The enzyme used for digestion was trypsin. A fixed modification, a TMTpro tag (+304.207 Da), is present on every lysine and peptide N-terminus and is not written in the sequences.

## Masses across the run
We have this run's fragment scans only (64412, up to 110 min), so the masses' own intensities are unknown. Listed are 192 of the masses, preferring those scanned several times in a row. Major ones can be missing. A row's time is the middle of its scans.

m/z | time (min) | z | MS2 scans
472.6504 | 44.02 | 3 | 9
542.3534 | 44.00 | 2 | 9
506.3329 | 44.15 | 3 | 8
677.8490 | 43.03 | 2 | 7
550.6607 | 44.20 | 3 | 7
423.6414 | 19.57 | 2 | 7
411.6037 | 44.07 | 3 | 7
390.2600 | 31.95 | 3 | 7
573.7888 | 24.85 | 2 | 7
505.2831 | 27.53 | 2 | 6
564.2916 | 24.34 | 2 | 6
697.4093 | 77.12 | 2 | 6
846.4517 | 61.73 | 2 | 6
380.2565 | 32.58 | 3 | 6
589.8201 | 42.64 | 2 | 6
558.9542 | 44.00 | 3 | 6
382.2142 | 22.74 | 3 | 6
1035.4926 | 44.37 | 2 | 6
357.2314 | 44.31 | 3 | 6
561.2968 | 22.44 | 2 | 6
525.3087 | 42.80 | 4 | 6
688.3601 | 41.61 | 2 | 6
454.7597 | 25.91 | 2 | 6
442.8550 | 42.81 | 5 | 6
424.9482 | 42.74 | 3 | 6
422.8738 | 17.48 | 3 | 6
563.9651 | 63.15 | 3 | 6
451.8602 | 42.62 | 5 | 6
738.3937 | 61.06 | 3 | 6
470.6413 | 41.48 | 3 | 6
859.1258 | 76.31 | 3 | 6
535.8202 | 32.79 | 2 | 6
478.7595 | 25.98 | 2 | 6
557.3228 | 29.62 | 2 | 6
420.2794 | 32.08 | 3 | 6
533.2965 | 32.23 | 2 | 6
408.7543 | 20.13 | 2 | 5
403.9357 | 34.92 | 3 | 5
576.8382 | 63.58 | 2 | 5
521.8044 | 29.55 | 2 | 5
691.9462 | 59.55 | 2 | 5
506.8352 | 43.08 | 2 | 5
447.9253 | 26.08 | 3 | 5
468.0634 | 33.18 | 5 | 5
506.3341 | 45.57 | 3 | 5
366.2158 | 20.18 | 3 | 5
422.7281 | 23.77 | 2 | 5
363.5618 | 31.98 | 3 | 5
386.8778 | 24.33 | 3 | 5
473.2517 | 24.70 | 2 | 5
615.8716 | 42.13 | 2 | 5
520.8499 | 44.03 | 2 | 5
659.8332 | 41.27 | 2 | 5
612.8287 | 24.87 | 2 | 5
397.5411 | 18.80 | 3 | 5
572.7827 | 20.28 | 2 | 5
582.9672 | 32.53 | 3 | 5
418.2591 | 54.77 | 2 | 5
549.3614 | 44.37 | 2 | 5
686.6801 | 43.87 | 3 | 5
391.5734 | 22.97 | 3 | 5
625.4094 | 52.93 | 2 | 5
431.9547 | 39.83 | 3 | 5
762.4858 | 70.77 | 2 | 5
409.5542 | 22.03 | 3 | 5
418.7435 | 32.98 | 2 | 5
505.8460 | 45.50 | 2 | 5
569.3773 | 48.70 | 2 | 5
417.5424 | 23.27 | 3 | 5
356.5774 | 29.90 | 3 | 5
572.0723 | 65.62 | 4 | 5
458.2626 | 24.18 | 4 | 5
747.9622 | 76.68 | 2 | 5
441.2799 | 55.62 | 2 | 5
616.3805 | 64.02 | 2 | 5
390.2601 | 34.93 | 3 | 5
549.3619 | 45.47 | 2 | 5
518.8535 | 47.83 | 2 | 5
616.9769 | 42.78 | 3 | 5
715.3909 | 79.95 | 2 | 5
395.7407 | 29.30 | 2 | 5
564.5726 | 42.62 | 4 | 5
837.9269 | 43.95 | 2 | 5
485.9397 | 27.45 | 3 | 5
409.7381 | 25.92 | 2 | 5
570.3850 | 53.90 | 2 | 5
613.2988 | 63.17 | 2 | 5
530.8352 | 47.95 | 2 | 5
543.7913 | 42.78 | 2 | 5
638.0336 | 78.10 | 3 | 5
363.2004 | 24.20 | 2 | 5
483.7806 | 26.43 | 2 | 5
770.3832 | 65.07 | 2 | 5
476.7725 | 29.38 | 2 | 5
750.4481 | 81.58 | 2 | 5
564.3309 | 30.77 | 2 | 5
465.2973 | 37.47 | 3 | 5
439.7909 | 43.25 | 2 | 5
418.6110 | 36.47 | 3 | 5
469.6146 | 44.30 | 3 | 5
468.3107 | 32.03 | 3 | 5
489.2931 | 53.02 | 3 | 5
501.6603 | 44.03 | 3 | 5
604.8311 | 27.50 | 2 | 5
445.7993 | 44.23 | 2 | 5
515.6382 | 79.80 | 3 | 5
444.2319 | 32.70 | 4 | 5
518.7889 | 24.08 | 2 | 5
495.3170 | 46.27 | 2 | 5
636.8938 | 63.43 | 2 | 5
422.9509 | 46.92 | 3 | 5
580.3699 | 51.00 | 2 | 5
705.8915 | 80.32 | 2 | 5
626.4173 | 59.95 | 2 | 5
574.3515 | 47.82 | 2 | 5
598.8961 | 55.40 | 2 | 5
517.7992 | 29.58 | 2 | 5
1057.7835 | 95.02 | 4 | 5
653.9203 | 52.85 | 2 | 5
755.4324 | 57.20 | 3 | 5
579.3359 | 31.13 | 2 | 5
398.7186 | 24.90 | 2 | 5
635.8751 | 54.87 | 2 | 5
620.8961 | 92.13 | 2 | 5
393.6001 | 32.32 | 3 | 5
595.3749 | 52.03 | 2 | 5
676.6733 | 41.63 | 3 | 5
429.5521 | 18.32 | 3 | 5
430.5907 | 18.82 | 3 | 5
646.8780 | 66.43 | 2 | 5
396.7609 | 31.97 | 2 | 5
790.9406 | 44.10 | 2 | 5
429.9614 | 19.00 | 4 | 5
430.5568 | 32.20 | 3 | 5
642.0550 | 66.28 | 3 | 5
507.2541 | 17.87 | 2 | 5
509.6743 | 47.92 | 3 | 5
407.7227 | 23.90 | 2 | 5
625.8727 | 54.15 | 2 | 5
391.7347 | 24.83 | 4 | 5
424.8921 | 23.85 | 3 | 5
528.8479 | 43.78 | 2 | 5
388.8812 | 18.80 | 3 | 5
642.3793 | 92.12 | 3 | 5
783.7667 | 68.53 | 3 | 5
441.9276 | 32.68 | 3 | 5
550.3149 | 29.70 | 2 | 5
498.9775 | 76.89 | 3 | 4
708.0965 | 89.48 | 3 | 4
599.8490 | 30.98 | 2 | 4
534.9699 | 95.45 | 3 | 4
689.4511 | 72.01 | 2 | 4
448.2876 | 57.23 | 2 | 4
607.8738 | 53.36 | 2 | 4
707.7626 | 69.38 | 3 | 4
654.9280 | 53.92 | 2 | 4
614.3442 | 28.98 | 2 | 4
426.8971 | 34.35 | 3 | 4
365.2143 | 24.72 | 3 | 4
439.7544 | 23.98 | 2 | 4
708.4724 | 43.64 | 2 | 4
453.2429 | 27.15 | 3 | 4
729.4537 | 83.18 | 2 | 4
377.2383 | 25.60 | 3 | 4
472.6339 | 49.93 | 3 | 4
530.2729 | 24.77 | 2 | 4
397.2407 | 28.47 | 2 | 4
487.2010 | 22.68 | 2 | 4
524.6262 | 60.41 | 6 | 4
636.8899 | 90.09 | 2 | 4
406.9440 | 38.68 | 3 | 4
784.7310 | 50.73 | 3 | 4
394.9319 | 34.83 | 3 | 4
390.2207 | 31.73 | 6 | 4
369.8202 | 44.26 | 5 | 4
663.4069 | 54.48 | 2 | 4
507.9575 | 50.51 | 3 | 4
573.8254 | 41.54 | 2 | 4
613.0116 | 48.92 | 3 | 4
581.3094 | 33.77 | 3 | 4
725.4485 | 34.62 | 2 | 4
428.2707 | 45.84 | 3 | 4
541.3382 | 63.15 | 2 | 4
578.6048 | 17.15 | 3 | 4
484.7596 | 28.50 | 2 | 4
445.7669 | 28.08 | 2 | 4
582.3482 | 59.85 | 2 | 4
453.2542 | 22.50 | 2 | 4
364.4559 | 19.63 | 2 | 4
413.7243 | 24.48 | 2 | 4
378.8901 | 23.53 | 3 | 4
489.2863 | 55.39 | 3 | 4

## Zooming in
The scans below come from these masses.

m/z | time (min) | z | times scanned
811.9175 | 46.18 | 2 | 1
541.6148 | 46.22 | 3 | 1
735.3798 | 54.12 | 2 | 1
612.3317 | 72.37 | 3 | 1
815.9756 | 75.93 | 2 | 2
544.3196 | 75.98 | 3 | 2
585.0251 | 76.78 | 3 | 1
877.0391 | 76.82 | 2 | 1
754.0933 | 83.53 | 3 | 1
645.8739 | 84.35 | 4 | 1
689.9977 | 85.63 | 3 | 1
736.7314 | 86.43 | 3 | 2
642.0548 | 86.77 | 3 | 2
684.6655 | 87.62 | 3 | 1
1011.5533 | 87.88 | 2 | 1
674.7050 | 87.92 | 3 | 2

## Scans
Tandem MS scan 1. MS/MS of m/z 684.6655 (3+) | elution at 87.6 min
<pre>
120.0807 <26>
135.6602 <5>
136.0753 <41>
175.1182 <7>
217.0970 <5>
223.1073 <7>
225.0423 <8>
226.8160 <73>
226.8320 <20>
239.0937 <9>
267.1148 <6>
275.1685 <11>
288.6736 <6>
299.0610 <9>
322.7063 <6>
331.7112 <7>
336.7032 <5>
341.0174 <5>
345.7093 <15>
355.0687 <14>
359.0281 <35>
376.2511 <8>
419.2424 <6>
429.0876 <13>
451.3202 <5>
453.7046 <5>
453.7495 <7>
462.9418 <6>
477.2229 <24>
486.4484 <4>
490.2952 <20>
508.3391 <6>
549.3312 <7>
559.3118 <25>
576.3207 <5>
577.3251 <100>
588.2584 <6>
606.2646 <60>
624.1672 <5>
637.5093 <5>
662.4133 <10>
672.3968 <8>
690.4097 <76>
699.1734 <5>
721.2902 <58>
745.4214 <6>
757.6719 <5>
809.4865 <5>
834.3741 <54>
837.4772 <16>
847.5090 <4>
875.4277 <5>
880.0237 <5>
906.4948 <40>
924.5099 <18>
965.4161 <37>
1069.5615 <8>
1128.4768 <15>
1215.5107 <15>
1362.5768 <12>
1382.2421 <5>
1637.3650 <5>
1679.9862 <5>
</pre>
Best hit: ANSIFSYMLDEGNMR
Confidence: 0.99
Explained peaks:
imm. F	120.0807
imm. Y	136.0753
y1	175.1182
b1	376.2511
y4	477.2229
b2	490.2952
a3	549.3312
b3-H2O	559.3118
b3	577.3251
y5-H2O	588.2584
y5	606.2646
a4	662.4133
b4-H2O	672.3968
b4	690.4097
y6	721.2902
a5	809.4865
y7	834.3741
b5	837.4772
b6-H2O	906.4948
b6	924.5099
y8	965.4161
b7-H2O	1069.5615
y9	1128.4768
y10	1215.5107
y11	1362.5768

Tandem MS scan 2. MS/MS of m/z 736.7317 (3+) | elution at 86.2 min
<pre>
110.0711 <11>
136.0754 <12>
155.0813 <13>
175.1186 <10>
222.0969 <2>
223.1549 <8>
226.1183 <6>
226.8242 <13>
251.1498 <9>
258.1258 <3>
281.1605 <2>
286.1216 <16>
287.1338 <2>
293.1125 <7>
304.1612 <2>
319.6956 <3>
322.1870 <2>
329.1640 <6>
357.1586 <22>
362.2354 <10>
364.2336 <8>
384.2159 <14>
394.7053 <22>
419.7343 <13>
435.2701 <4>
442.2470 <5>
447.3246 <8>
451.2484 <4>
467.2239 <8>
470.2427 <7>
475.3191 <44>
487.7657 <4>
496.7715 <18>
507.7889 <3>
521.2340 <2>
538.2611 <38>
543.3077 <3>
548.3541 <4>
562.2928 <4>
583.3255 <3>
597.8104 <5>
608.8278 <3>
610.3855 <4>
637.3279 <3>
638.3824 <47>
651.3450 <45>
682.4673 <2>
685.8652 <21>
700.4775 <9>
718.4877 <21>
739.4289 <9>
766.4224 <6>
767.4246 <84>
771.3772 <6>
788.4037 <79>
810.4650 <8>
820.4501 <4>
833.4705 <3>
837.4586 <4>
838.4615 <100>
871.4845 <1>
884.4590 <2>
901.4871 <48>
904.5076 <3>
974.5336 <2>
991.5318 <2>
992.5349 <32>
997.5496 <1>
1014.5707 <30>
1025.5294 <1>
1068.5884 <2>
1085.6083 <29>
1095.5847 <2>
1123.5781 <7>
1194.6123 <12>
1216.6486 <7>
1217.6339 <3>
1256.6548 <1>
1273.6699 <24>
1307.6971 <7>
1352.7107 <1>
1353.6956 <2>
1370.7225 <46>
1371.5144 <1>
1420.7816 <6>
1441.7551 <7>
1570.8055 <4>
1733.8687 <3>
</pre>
Best hit: GIYEAPGMALLHIAYER
Confidence: 0.99
Explained peaks:
imm. H	110.0711
imm. Y	136.0754
int. PG	155.0813
y1	175.1186
int. LH-CO	223.1549
int. APG	226.1183
int. LH	251.1498
int. PGM	286.1216
y2-NH3	287.1338
int. YE	293.1125
y2	304.1612
int. HIA	322.1870
int. APGM	357.1586
b1	362.2354
int. LLH	364.2336
y6 2+	394.7053
int. ALLH	435.2701
y7-H2O 2+	442.2470
a2	447.3246
y7 2+	451.2484
y3	467.2239
int. PGMAL	470.2427
b2	475.3191
y8 2+	507.7889
y4-NH3	521.2340
y4	538.2611
y9 2+	543.3077
int. PGMALL	583.3255
y10 2+	608.8278
a3	610.3855
b3	638.3824
y5	651.3450
y12 2+	685.8652
a4	739.4289
b4	767.4246
y6-NH3	771.3772
y6	788.4037
a5	810.4650
b5-H2O	820.4501
b5	838.4615
b14 2+	871.4845
y7-NH3	884.4590
y7	901.4871
b7-H2O	974.5336
b7	992.5349
y8-NH3	997.5496
y8	1014.5707
y9-NH3	1068.5884
y9	1085.6083
a8	1095.5847
b8	1123.5781
b9	1194.6123
y10	1216.6486
y11-NH3	1256.6548
y11	1273.6699
b10	1307.6971
y12-H2O	1352.7107
y12-NH3	1353.6956
y12	1370.7225
b11	1420.7816
y13	1441.7551
y14	1570.8055
y15	1733.8687

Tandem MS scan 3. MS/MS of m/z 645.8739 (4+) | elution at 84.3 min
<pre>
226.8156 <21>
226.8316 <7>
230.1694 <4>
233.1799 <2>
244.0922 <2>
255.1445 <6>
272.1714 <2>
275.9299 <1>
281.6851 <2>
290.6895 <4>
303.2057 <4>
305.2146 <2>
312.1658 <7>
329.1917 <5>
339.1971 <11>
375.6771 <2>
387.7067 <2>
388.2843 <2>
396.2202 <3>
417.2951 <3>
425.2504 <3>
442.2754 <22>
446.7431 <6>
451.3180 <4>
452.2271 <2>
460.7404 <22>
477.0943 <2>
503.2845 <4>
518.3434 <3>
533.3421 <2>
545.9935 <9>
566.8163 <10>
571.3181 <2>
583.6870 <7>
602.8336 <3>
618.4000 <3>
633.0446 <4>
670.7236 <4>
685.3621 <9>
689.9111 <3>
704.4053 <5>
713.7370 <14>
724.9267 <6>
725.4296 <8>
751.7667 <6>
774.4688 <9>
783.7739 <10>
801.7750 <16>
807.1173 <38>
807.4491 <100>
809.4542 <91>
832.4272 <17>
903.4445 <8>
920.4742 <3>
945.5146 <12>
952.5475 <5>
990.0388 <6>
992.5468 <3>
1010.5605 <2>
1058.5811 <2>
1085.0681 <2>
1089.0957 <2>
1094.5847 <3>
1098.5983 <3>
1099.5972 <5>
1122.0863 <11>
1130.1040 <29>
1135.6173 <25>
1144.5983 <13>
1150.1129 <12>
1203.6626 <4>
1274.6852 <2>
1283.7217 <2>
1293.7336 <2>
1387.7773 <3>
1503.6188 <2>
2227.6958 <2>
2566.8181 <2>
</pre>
Best hit: TRDNEIVAKLFNELGPR
Confidence: 0.99
Explained peaks:
y2-NH3	255.1445
y2	272.1714
b2 2+	281.6851
intact tag	305.2146
y3-NH3	312.1658
y3	329.1917
b3 2+	339.1971
b4-NH3 2+	387.7067
b4 2+	396.2202
y4-NH3	425.2504
y4	442.2754
b5-NH3 2+	452.2271
b5 2+	460.7404
b9 3+	545.9935
b7 2+	566.8163
y5	571.3181
b10 3+	583.6870
b12 3+	670.7236
y6	685.3621
b13 3+	713.7370
y10 2+	724.9267
y10 2+ iso1	725.4296
y11 2+	774.4688
y7	832.4272
b5-NH3	903.4445
b5	920.4742
y8	945.5146
y14 2+	952.5475
b8	1203.6626

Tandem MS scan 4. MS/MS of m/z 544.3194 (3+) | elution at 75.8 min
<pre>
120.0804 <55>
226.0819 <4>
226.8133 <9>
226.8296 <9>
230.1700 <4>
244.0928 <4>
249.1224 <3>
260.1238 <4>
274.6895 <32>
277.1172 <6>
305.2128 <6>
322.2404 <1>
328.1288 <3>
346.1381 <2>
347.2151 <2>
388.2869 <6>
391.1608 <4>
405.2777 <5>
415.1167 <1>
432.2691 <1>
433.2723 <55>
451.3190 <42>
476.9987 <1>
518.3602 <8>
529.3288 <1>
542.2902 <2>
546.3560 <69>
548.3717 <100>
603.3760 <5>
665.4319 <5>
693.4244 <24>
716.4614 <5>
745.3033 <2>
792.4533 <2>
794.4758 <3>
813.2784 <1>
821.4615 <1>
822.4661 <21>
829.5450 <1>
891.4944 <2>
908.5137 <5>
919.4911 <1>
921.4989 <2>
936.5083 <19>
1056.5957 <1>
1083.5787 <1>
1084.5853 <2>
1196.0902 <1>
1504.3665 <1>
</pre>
Best hit: QIFENFPK
Confidence: 0.99
Explained peaks:
imm. F	120.0804
int. EN-H2O	226.0819
int. EN	244.0928
int. FE-CO	249.1224
y2 2+	274.6895
int. FE	277.1172
intact tag	305.2128
int. FEN	391.1608
a1	405.2777
b1	433.2723
y1	451.3190
a2	518.3602
b2-NH3	529.3288
b2	546.3560
y2	548.3717
a3	665.4319
b3	693.4244
y4-NH3	792.4533
a4	794.4758
b4	822.4661
a5	908.5137
b5-NH3	919.4911
y5-NH3	921.4989
b5	936.5083
b6	1083.5787

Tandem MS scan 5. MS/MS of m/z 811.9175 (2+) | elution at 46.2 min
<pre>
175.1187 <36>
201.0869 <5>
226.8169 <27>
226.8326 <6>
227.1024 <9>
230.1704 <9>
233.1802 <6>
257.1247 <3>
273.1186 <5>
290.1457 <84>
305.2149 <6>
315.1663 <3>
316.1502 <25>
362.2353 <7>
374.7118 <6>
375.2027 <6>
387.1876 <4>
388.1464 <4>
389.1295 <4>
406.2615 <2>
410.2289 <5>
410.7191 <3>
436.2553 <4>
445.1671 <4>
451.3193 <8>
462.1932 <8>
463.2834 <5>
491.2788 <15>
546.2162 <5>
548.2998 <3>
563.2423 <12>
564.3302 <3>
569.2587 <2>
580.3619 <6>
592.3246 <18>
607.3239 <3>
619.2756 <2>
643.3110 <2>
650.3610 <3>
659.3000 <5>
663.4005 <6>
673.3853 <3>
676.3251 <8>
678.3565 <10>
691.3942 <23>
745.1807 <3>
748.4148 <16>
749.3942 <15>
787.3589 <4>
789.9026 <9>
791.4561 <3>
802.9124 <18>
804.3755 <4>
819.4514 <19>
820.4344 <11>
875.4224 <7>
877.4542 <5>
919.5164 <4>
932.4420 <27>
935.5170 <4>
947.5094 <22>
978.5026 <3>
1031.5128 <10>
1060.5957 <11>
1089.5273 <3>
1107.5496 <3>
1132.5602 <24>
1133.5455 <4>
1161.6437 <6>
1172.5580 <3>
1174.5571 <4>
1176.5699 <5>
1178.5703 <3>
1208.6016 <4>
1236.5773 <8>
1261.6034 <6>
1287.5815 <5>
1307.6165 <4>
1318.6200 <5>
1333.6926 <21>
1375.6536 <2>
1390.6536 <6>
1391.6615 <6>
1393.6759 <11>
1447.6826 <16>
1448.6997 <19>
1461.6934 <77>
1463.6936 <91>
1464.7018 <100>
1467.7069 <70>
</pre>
Best hit: GETVGAQLTGDDR
Confidence: 0.99
Explained peaks:
y1	175.1187
int. GAQ	257.1247
y2-NH3	273.1186
y2	290.1457
intact tag	305.2149
b1	362.2353
int. ETVG	387.1876
y3-NH3	388.1464
int. TGDD	389.1295
y4-NH3	445.1671
y4	462.1932
a2	463.2834
b2	491.2788
y5-NH3	546.2162
y5	563.2423
a3	564.3302
b3	592.3246
y6-NH3	659.3000
a4	663.4005
b4-H2O	673.3853
y6	676.3251
b4	691.3942
b5	748.4148
y7-NH3	787.3589
a6	791.4561
parent-H2O 2+	802.9124
y7	804.3755
b6	819.4514
y8	875.4224
a7	919.5164
y9	932.4420
b7	947.5094
y10	1031.5128
b8	1060.5957
y11	1132.5602
b9	1161.6437
y12	1261.6034
b11	1333.6926

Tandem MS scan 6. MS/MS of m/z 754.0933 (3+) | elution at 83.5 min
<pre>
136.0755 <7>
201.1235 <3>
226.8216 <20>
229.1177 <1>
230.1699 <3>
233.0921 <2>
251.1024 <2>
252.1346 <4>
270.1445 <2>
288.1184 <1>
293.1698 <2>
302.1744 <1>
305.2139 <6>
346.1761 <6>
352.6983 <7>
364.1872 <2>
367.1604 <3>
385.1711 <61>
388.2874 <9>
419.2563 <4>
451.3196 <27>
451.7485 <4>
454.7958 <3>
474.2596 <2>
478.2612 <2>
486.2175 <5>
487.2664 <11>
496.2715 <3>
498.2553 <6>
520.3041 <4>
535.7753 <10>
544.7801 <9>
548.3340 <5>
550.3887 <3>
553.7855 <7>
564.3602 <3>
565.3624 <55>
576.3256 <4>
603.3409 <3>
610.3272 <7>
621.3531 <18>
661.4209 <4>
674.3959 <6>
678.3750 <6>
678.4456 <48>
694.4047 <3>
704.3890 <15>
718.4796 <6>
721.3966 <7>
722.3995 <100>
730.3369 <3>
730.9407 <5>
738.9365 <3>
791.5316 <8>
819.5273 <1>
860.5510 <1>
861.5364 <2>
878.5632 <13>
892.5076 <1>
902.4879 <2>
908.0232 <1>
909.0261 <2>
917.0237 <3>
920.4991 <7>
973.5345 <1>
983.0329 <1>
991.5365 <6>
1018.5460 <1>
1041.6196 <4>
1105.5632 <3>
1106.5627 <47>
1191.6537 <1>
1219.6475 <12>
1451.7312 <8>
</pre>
Best hit: NTTTPTADLYSILNK
Confidence: 0.99
Explained peaks:
imm. Y	136.0755
int. SI	201.1235
int. DL	229.1177
int. YS-H2O	233.0921
int. YS	251.1024
int. PTA-H2O	252.1346
int. PTA	270.1445
int. TAD	288.1184
intact tag	305.2139
int. LYS-H2O	346.1761
int. LYS	364.1872
int. PTAD	385.1711
b1	419.2563
y1	451.3196
int. PTADL	498.2553
b2	520.3041
y2-NH3	548.3340
y2	565.3624
b3-H2O	603.3409
b3	621.3531
y3-NH3	661.4209
y3	678.4456
a4	694.4047
b4-H2O	704.3890
b4	722.3995
y4	791.5316
y5-H2O	860.5510
y5-NH3	861.5364
y5	878.5632
a6	892.5076
b6-H2O	902.4879
b6	920.4991
b7-H2O	973.5345
b7	991.5365
y6	1041.6196
b8	1106.5627
a9	1191.6537
b9	1219.6475
b11-H2O	1451.7312

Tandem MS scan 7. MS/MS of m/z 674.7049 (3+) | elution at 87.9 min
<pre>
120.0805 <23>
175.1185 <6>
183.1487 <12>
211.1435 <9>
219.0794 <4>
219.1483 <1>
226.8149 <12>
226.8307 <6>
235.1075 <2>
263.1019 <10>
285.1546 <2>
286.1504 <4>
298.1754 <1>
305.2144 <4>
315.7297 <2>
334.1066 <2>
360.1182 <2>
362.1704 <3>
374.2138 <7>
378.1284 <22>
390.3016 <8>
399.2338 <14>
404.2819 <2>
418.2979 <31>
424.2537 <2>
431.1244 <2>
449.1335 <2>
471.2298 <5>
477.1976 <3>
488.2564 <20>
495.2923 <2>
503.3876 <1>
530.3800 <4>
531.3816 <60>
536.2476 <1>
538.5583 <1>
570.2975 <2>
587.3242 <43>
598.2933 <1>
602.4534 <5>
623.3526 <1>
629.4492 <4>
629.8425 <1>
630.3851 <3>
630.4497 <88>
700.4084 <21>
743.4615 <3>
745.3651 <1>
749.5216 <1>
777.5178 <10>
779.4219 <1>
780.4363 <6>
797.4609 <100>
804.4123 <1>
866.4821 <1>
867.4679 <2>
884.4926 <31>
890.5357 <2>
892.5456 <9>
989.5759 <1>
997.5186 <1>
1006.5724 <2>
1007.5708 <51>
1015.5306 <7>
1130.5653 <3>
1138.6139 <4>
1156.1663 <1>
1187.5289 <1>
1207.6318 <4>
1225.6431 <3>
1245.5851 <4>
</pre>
Best hit: ILVFDDMSPIVNAQR
Confidence: 0.99
Explained peaks:
imm. F	120.0805
y1	175.1185
int. PI-CO	183.1487
int. PI	211.1435
int. MS	219.0794
int. FD-CO	235.1075
int. FD	263.1019
int. VNA	285.1546
y2-NH3	286.1504
int. SPI	298.1754
intact tag	305.2144
int. DMS	334.1066
int. VFD	362.1704
y3	374.2138
int. FDD	378.1284
a1	390.3016
y7 2+	399.2338
b1	418.2979
int. PIVN	424.2537
int. DDMS	449.1335
y4-NH3	471.2298
int. VFDD	477.1976
y4	488.2564
int. PIVNA	495.2923
a2	503.3876
b2	531.3816
y5-NH3	570.2975
y5	587.3242
a3	602.4534
int. PIVNAQ	623.3526
b3	630.4497
y6	700.4084
a4	749.5216
b4	777.5178
y7-NH3	780.4363
y7	797.4609
y8-H2O	866.4821
y8-NH3	867.4679
y8	884.4926
b5	892.5456
y9-H2O	997.5186
b6	1007.5708
y9	1015.5306
y10	1130.5653
b7	1138.6139
b8-H2O	1207.6318
b8	1225.6431
y11	1245.5851

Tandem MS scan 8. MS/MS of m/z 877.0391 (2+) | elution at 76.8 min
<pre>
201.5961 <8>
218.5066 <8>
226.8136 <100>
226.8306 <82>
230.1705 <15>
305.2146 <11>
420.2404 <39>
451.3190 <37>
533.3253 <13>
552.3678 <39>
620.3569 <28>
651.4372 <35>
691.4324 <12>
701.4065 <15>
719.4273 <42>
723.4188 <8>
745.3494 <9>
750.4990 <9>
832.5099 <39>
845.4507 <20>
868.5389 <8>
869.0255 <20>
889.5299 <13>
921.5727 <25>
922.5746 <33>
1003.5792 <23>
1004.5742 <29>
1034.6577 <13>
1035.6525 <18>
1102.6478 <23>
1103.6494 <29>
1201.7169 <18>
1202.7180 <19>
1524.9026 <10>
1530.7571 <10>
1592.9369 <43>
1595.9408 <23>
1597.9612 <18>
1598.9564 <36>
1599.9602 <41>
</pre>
Best hit: DLSVIGNVVTK
Confidence: 0.99
Explained peaks:
intact tag	305.2146
b1	420.2404
y1	451.3190
b2	533.3253
y2	552.3678
b3	620.3569
y3	651.4372
a4	691.4324
b4-H2O	701.4065
b4	719.4273
y4	750.4990
b5	832.5099
parent-NH3 2+	868.5389
b6	889.5299
y6	921.5727
b7	1003.5792
b7 iso1	1004.5742
y7	1034.6577
b8	1102.6478
b8 iso1	1103.6494
b9	1201.7169
b9 iso1	1202.7180

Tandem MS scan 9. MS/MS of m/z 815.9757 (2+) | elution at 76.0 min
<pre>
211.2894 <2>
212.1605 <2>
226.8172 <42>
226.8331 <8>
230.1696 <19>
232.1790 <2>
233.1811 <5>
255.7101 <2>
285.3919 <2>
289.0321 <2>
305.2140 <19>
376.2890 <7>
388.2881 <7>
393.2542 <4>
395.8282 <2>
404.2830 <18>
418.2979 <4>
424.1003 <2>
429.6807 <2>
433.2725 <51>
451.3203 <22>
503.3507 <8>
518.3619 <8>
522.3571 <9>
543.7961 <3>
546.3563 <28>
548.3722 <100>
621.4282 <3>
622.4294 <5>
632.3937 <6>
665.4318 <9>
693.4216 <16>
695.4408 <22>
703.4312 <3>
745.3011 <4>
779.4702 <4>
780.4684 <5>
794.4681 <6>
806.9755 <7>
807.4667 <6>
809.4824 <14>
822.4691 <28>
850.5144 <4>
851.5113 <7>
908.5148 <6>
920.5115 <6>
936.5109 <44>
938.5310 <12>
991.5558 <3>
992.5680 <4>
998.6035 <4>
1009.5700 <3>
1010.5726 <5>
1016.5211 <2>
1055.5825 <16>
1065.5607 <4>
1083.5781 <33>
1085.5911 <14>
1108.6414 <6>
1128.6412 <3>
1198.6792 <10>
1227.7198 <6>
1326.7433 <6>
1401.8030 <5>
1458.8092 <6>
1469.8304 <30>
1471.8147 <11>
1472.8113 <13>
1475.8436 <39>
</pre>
Same neutral mass as scan 4, in a different charge state and at about the same time. Shared peaks include scan 4's b1, b2, b3, b4, b5, b6, y1 and y2.
Best hit: QIFENFPK
Confidence: 0.99
Explained peaks:
intact tag	305.2140
b1	433.2725
y1	451.3203
a2	518.3619
b2	546.3563
y2	548.3722
a3	665.4318
b3	693.4216
y3	695.4408
a4	794.4681
parent-H2O 2+	806.9755
parent-NH3 2+	807.4667
y4	809.4824
b4	822.4691
a5	908.5148
y5-H2O	920.5115
b5	936.5109
y5	938.5310
a6	1055.5825
b6-H2O	1065.5607
b6	1083.5781
y6	1085.5911
y7	1198.6792

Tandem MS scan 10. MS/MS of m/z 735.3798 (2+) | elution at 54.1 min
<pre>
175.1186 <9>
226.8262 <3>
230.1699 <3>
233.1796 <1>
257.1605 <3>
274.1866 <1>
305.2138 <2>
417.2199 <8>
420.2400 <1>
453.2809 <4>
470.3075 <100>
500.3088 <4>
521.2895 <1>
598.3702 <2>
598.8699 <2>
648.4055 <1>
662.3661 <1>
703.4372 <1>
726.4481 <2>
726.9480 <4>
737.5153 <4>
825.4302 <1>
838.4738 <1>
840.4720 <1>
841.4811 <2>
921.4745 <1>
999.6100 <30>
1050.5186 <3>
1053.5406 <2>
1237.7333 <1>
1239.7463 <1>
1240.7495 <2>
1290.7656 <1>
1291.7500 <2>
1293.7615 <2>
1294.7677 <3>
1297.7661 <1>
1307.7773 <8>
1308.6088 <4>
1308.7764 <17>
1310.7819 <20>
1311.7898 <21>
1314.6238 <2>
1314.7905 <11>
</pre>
Best hit: DELYLDGNAR
Confidence: 0.85
Explained peaks:
y1	175.1186
intact tag	305.2138
y4	417.2199
b1	420.2400
a2	521.2895
b3	662.3661
b4	825.4302
y8	921.4745
y9	1050.5186
b6	1053.5406

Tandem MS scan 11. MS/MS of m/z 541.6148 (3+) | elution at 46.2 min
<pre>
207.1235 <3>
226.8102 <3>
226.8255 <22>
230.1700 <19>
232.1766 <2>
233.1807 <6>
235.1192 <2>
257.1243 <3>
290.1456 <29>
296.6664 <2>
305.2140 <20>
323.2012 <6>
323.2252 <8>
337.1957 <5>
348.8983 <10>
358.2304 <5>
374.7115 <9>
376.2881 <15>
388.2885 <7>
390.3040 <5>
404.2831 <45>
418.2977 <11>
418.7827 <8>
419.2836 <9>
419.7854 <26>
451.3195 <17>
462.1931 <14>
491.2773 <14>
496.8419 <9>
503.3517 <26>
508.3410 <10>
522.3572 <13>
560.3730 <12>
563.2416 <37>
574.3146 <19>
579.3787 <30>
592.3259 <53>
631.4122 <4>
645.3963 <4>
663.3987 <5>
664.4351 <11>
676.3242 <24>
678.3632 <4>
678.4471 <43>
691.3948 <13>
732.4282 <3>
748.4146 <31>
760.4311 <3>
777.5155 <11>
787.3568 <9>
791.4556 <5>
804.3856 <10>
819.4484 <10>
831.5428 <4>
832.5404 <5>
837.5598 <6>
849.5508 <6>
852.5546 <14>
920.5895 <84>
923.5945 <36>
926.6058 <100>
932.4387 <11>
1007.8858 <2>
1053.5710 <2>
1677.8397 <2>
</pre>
Same neutral mass as scan 5, in a different charge state and at about the same time. Recurring here: scan 5's b5, b6, y2, y4, y5, y6, y7 and y9.
Best hit: GETVGAQLTGDDR
Confidence: 0.99
Explained peaks:
int. GAQ	257.1243
y2	290.1456
intact tag	305.2140
y4	462.1931
b2	491.2773
y5	563.2416
b3-H2O	574.3146
b3	592.3259
a4	663.3987
y6	676.3242
b4	691.3948
b5	748.4146
y7-NH3	787.3568
a6	791.4556
y7	804.3856
b6	819.4484
y9	932.4387

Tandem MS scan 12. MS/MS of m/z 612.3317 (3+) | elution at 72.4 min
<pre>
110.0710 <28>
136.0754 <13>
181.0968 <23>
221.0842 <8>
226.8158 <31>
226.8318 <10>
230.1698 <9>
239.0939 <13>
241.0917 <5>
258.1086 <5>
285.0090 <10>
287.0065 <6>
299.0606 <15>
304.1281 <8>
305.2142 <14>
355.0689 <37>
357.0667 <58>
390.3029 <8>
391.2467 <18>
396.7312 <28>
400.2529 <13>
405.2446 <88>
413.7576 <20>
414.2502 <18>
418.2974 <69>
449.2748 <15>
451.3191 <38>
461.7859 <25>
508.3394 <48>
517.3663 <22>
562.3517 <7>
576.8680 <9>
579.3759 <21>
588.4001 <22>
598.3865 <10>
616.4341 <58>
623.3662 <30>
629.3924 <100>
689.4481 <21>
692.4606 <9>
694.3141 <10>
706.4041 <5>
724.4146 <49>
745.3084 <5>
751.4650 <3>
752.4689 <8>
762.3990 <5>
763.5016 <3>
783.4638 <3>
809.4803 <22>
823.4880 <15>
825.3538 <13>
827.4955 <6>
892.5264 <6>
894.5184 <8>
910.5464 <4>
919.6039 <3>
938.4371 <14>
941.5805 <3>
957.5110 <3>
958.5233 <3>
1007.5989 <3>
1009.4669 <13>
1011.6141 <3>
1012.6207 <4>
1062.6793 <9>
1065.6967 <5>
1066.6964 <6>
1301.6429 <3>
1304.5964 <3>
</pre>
Best hit: ILTGHALMFEQDR
Confidence: 0.98
Explained peaks:
imm. H	110.0710
intact tag	305.2142
a1	390.3029
b5 2+	413.7576
b1	418.2974
b6 2+	449.2748
b4	689.4481
y5	694.3141
y6	825.3538
y7	938.4371
y8	1009.4669
y11	1304.5964

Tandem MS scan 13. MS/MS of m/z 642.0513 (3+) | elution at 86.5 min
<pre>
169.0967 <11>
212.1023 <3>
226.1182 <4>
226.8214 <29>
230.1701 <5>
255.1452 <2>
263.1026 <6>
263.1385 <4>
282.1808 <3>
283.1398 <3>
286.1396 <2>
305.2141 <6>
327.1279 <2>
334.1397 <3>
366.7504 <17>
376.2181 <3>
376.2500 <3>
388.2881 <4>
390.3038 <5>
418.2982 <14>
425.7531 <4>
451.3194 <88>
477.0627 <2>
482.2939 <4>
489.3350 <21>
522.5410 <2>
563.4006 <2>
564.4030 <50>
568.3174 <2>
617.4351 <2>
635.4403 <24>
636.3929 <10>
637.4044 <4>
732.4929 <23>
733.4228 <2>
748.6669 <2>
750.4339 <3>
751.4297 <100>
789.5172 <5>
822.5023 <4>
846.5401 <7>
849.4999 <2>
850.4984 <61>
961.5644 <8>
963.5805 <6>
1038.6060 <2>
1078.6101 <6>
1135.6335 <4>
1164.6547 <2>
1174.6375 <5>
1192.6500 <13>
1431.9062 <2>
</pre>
Best hit: LAFDVIN[+0.9840]GGPALK
Confidence: 0.99
Explained peaks:
int. PA	169.0967
int. GGP	212.1023
int. GPA	226.1182
int. FD	263.1026
int. PAL	282.1808
int. GGPA	283.1398
int. IN[+0.9840]G	286.1396
intact tag	305.2141
int. N[+0.9840]GGP	327.1279
int. AFD	334.1397
y4 2+	366.7504
a1	390.3038
b1	418.2982
y1	451.3194
b2	489.3350
y2	564.4030
y3	635.4403
y4	732.4929
b4-H2O	733.4228
b4	751.4297
y5	789.5172
a5	822.5023
y6	846.5401
b5	850.4984
y7	961.5644
b6	963.5805
b7	1078.6101
b8	1135.6335
a9	1164.6547
b9-H2O	1174.6375
b9	1192.6500

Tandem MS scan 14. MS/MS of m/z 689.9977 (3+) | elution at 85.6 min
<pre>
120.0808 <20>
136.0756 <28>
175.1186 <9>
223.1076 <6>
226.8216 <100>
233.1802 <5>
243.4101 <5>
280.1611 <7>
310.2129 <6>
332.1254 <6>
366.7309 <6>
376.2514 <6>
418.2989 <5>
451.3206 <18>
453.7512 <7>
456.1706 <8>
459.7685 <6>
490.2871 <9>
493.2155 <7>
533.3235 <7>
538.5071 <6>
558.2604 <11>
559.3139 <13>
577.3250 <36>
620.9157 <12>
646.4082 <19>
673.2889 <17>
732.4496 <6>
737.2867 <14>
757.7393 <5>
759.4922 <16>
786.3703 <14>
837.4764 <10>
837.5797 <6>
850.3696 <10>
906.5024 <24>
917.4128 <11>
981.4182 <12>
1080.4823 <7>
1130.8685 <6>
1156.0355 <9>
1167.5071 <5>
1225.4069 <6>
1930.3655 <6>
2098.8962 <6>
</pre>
Relative to scan 1, this peptide measures about 16.00 Da heavier. Recurring here: scan 1's b1, b3, b5 and y1. Moved by the same mass: scan 1's y4 to 493.2155, y6 to 737.2867, y7 to 850.3696, y8 to 981.4182.
Best hit: ANSIFSYMLDEGNM[+15.9949]R
Confidence: 0.99
Explained peaks:
imm. F	120.0808
imm. Y	136.0756
y1	175.1186
b1	376.2514
y4	493.2155
y5-CH4SO	558.2604
b3-H2O	559.3139
b3	577.3250
y6-CH4SO	673.2889
y6	737.2867
y7-CH4SO	786.3703
b5	837.4764
y7	850.3696
b6-H2O	906.5024
y8-CH4SO	917.4128
y8	981.4182
y9-CH4SO	1080.4823
y10-CH4SO	1167.5071

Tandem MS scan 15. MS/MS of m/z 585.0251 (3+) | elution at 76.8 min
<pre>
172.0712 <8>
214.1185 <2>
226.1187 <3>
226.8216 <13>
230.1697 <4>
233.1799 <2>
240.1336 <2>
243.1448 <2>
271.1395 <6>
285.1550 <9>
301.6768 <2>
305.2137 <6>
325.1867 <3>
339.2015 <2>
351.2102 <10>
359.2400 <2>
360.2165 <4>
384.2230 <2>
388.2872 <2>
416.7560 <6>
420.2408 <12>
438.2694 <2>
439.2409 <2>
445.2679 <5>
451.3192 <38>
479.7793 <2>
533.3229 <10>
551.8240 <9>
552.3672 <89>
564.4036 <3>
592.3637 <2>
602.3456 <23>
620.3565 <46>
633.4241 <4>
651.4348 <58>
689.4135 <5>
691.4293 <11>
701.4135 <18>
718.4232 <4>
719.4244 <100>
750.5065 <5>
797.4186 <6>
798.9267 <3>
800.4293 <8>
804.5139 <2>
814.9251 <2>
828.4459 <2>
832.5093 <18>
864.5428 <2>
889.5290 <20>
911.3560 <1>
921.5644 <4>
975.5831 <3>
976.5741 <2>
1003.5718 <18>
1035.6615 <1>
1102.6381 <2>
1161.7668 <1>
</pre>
The same neutral mass as scan 8, at another charge and at about the same time. The peaks in common include that scan's b6, b7, b8, y1, y2, y3, y4 and y6.
Best hit: DLSVIGNVVTK
Confidence: 0.90
Explained peaks:
int. GN	172.0712
int. NV	214.1185
int. GNV	271.1395
int. IGN	285.1550
intact tag	305.2137
int. VIGN	384.2230
b1	420.2408
y1	451.3192
b2	533.3229
y2	552.3672
a3	592.3637
b3-H2O	602.3456
b3	620.3565
y3-H2O	633.4241
y3	651.4348
a4	691.4293
b4-H2O	701.4135
b4	719.4244
y4	750.5065
a5	804.5139
b5	832.5093
y5	864.5428
b6	889.5290
y6	921.5644
a7	975.5831
b7	1003.5718
b8	1102.6381

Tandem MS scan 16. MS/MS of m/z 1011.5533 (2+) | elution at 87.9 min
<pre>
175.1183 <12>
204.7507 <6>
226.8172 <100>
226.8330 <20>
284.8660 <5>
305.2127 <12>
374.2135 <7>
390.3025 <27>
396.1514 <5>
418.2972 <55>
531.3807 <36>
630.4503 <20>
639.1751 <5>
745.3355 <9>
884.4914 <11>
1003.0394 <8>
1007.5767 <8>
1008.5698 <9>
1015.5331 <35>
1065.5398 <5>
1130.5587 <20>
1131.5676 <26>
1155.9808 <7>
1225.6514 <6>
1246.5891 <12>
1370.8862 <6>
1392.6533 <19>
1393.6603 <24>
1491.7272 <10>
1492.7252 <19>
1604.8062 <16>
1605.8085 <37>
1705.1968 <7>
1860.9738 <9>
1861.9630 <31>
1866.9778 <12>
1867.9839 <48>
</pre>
The same neutral mass as scan 7, in a different charge state and at about the same time. Shared peaks include scan 7's b3, b6, b8, y1, y3, y8, y9 and y10.
Best hit: ILVFDDMSPIVNAQR
Confidence: 0.99
Explained peaks:
y1	175.1183
intact tag	305.2127
y3	374.2135
a1	390.3025
b1	418.2972
b2	531.3807
b3	630.4503
y8	884.4914
parent-NH3 2+	1003.0394
b6	1007.5767
y9	1015.5331
y10	1130.5587
y10 iso1	1131.5676
b8	1225.6514
y12	1392.6533
y12 iso1	1393.6603
y13	1491.7272
y14	1604.8062

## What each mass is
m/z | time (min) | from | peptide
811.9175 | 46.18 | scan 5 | GETVGAQLTGDDR
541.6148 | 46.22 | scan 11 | GETVGAQLTGDDR
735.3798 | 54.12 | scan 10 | DELYLDGNAR
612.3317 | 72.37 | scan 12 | ILTGHALMFEQDR
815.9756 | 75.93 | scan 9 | QIFENFPK
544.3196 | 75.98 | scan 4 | QIFENFPK
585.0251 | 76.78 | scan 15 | DLSVIGNVVTK
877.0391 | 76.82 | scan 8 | DLSVIGNVVTK
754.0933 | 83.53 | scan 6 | NTTTPTADLYSILNK
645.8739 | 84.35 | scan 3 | TRDNEIVAKLFNELGPR
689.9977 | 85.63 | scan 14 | ANSIFSYMLDEGNM[+15.9949]R
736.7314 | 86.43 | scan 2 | GIYEAPGMALLHIAYER
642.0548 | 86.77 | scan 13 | LAFDVIN[+0.9840]GGPALK
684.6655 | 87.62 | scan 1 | ANSIFSYMLDEGNMR
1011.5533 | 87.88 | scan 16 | ILVFDDMSPIVNAQR
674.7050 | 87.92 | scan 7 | ILVFDDMSPIVNAQR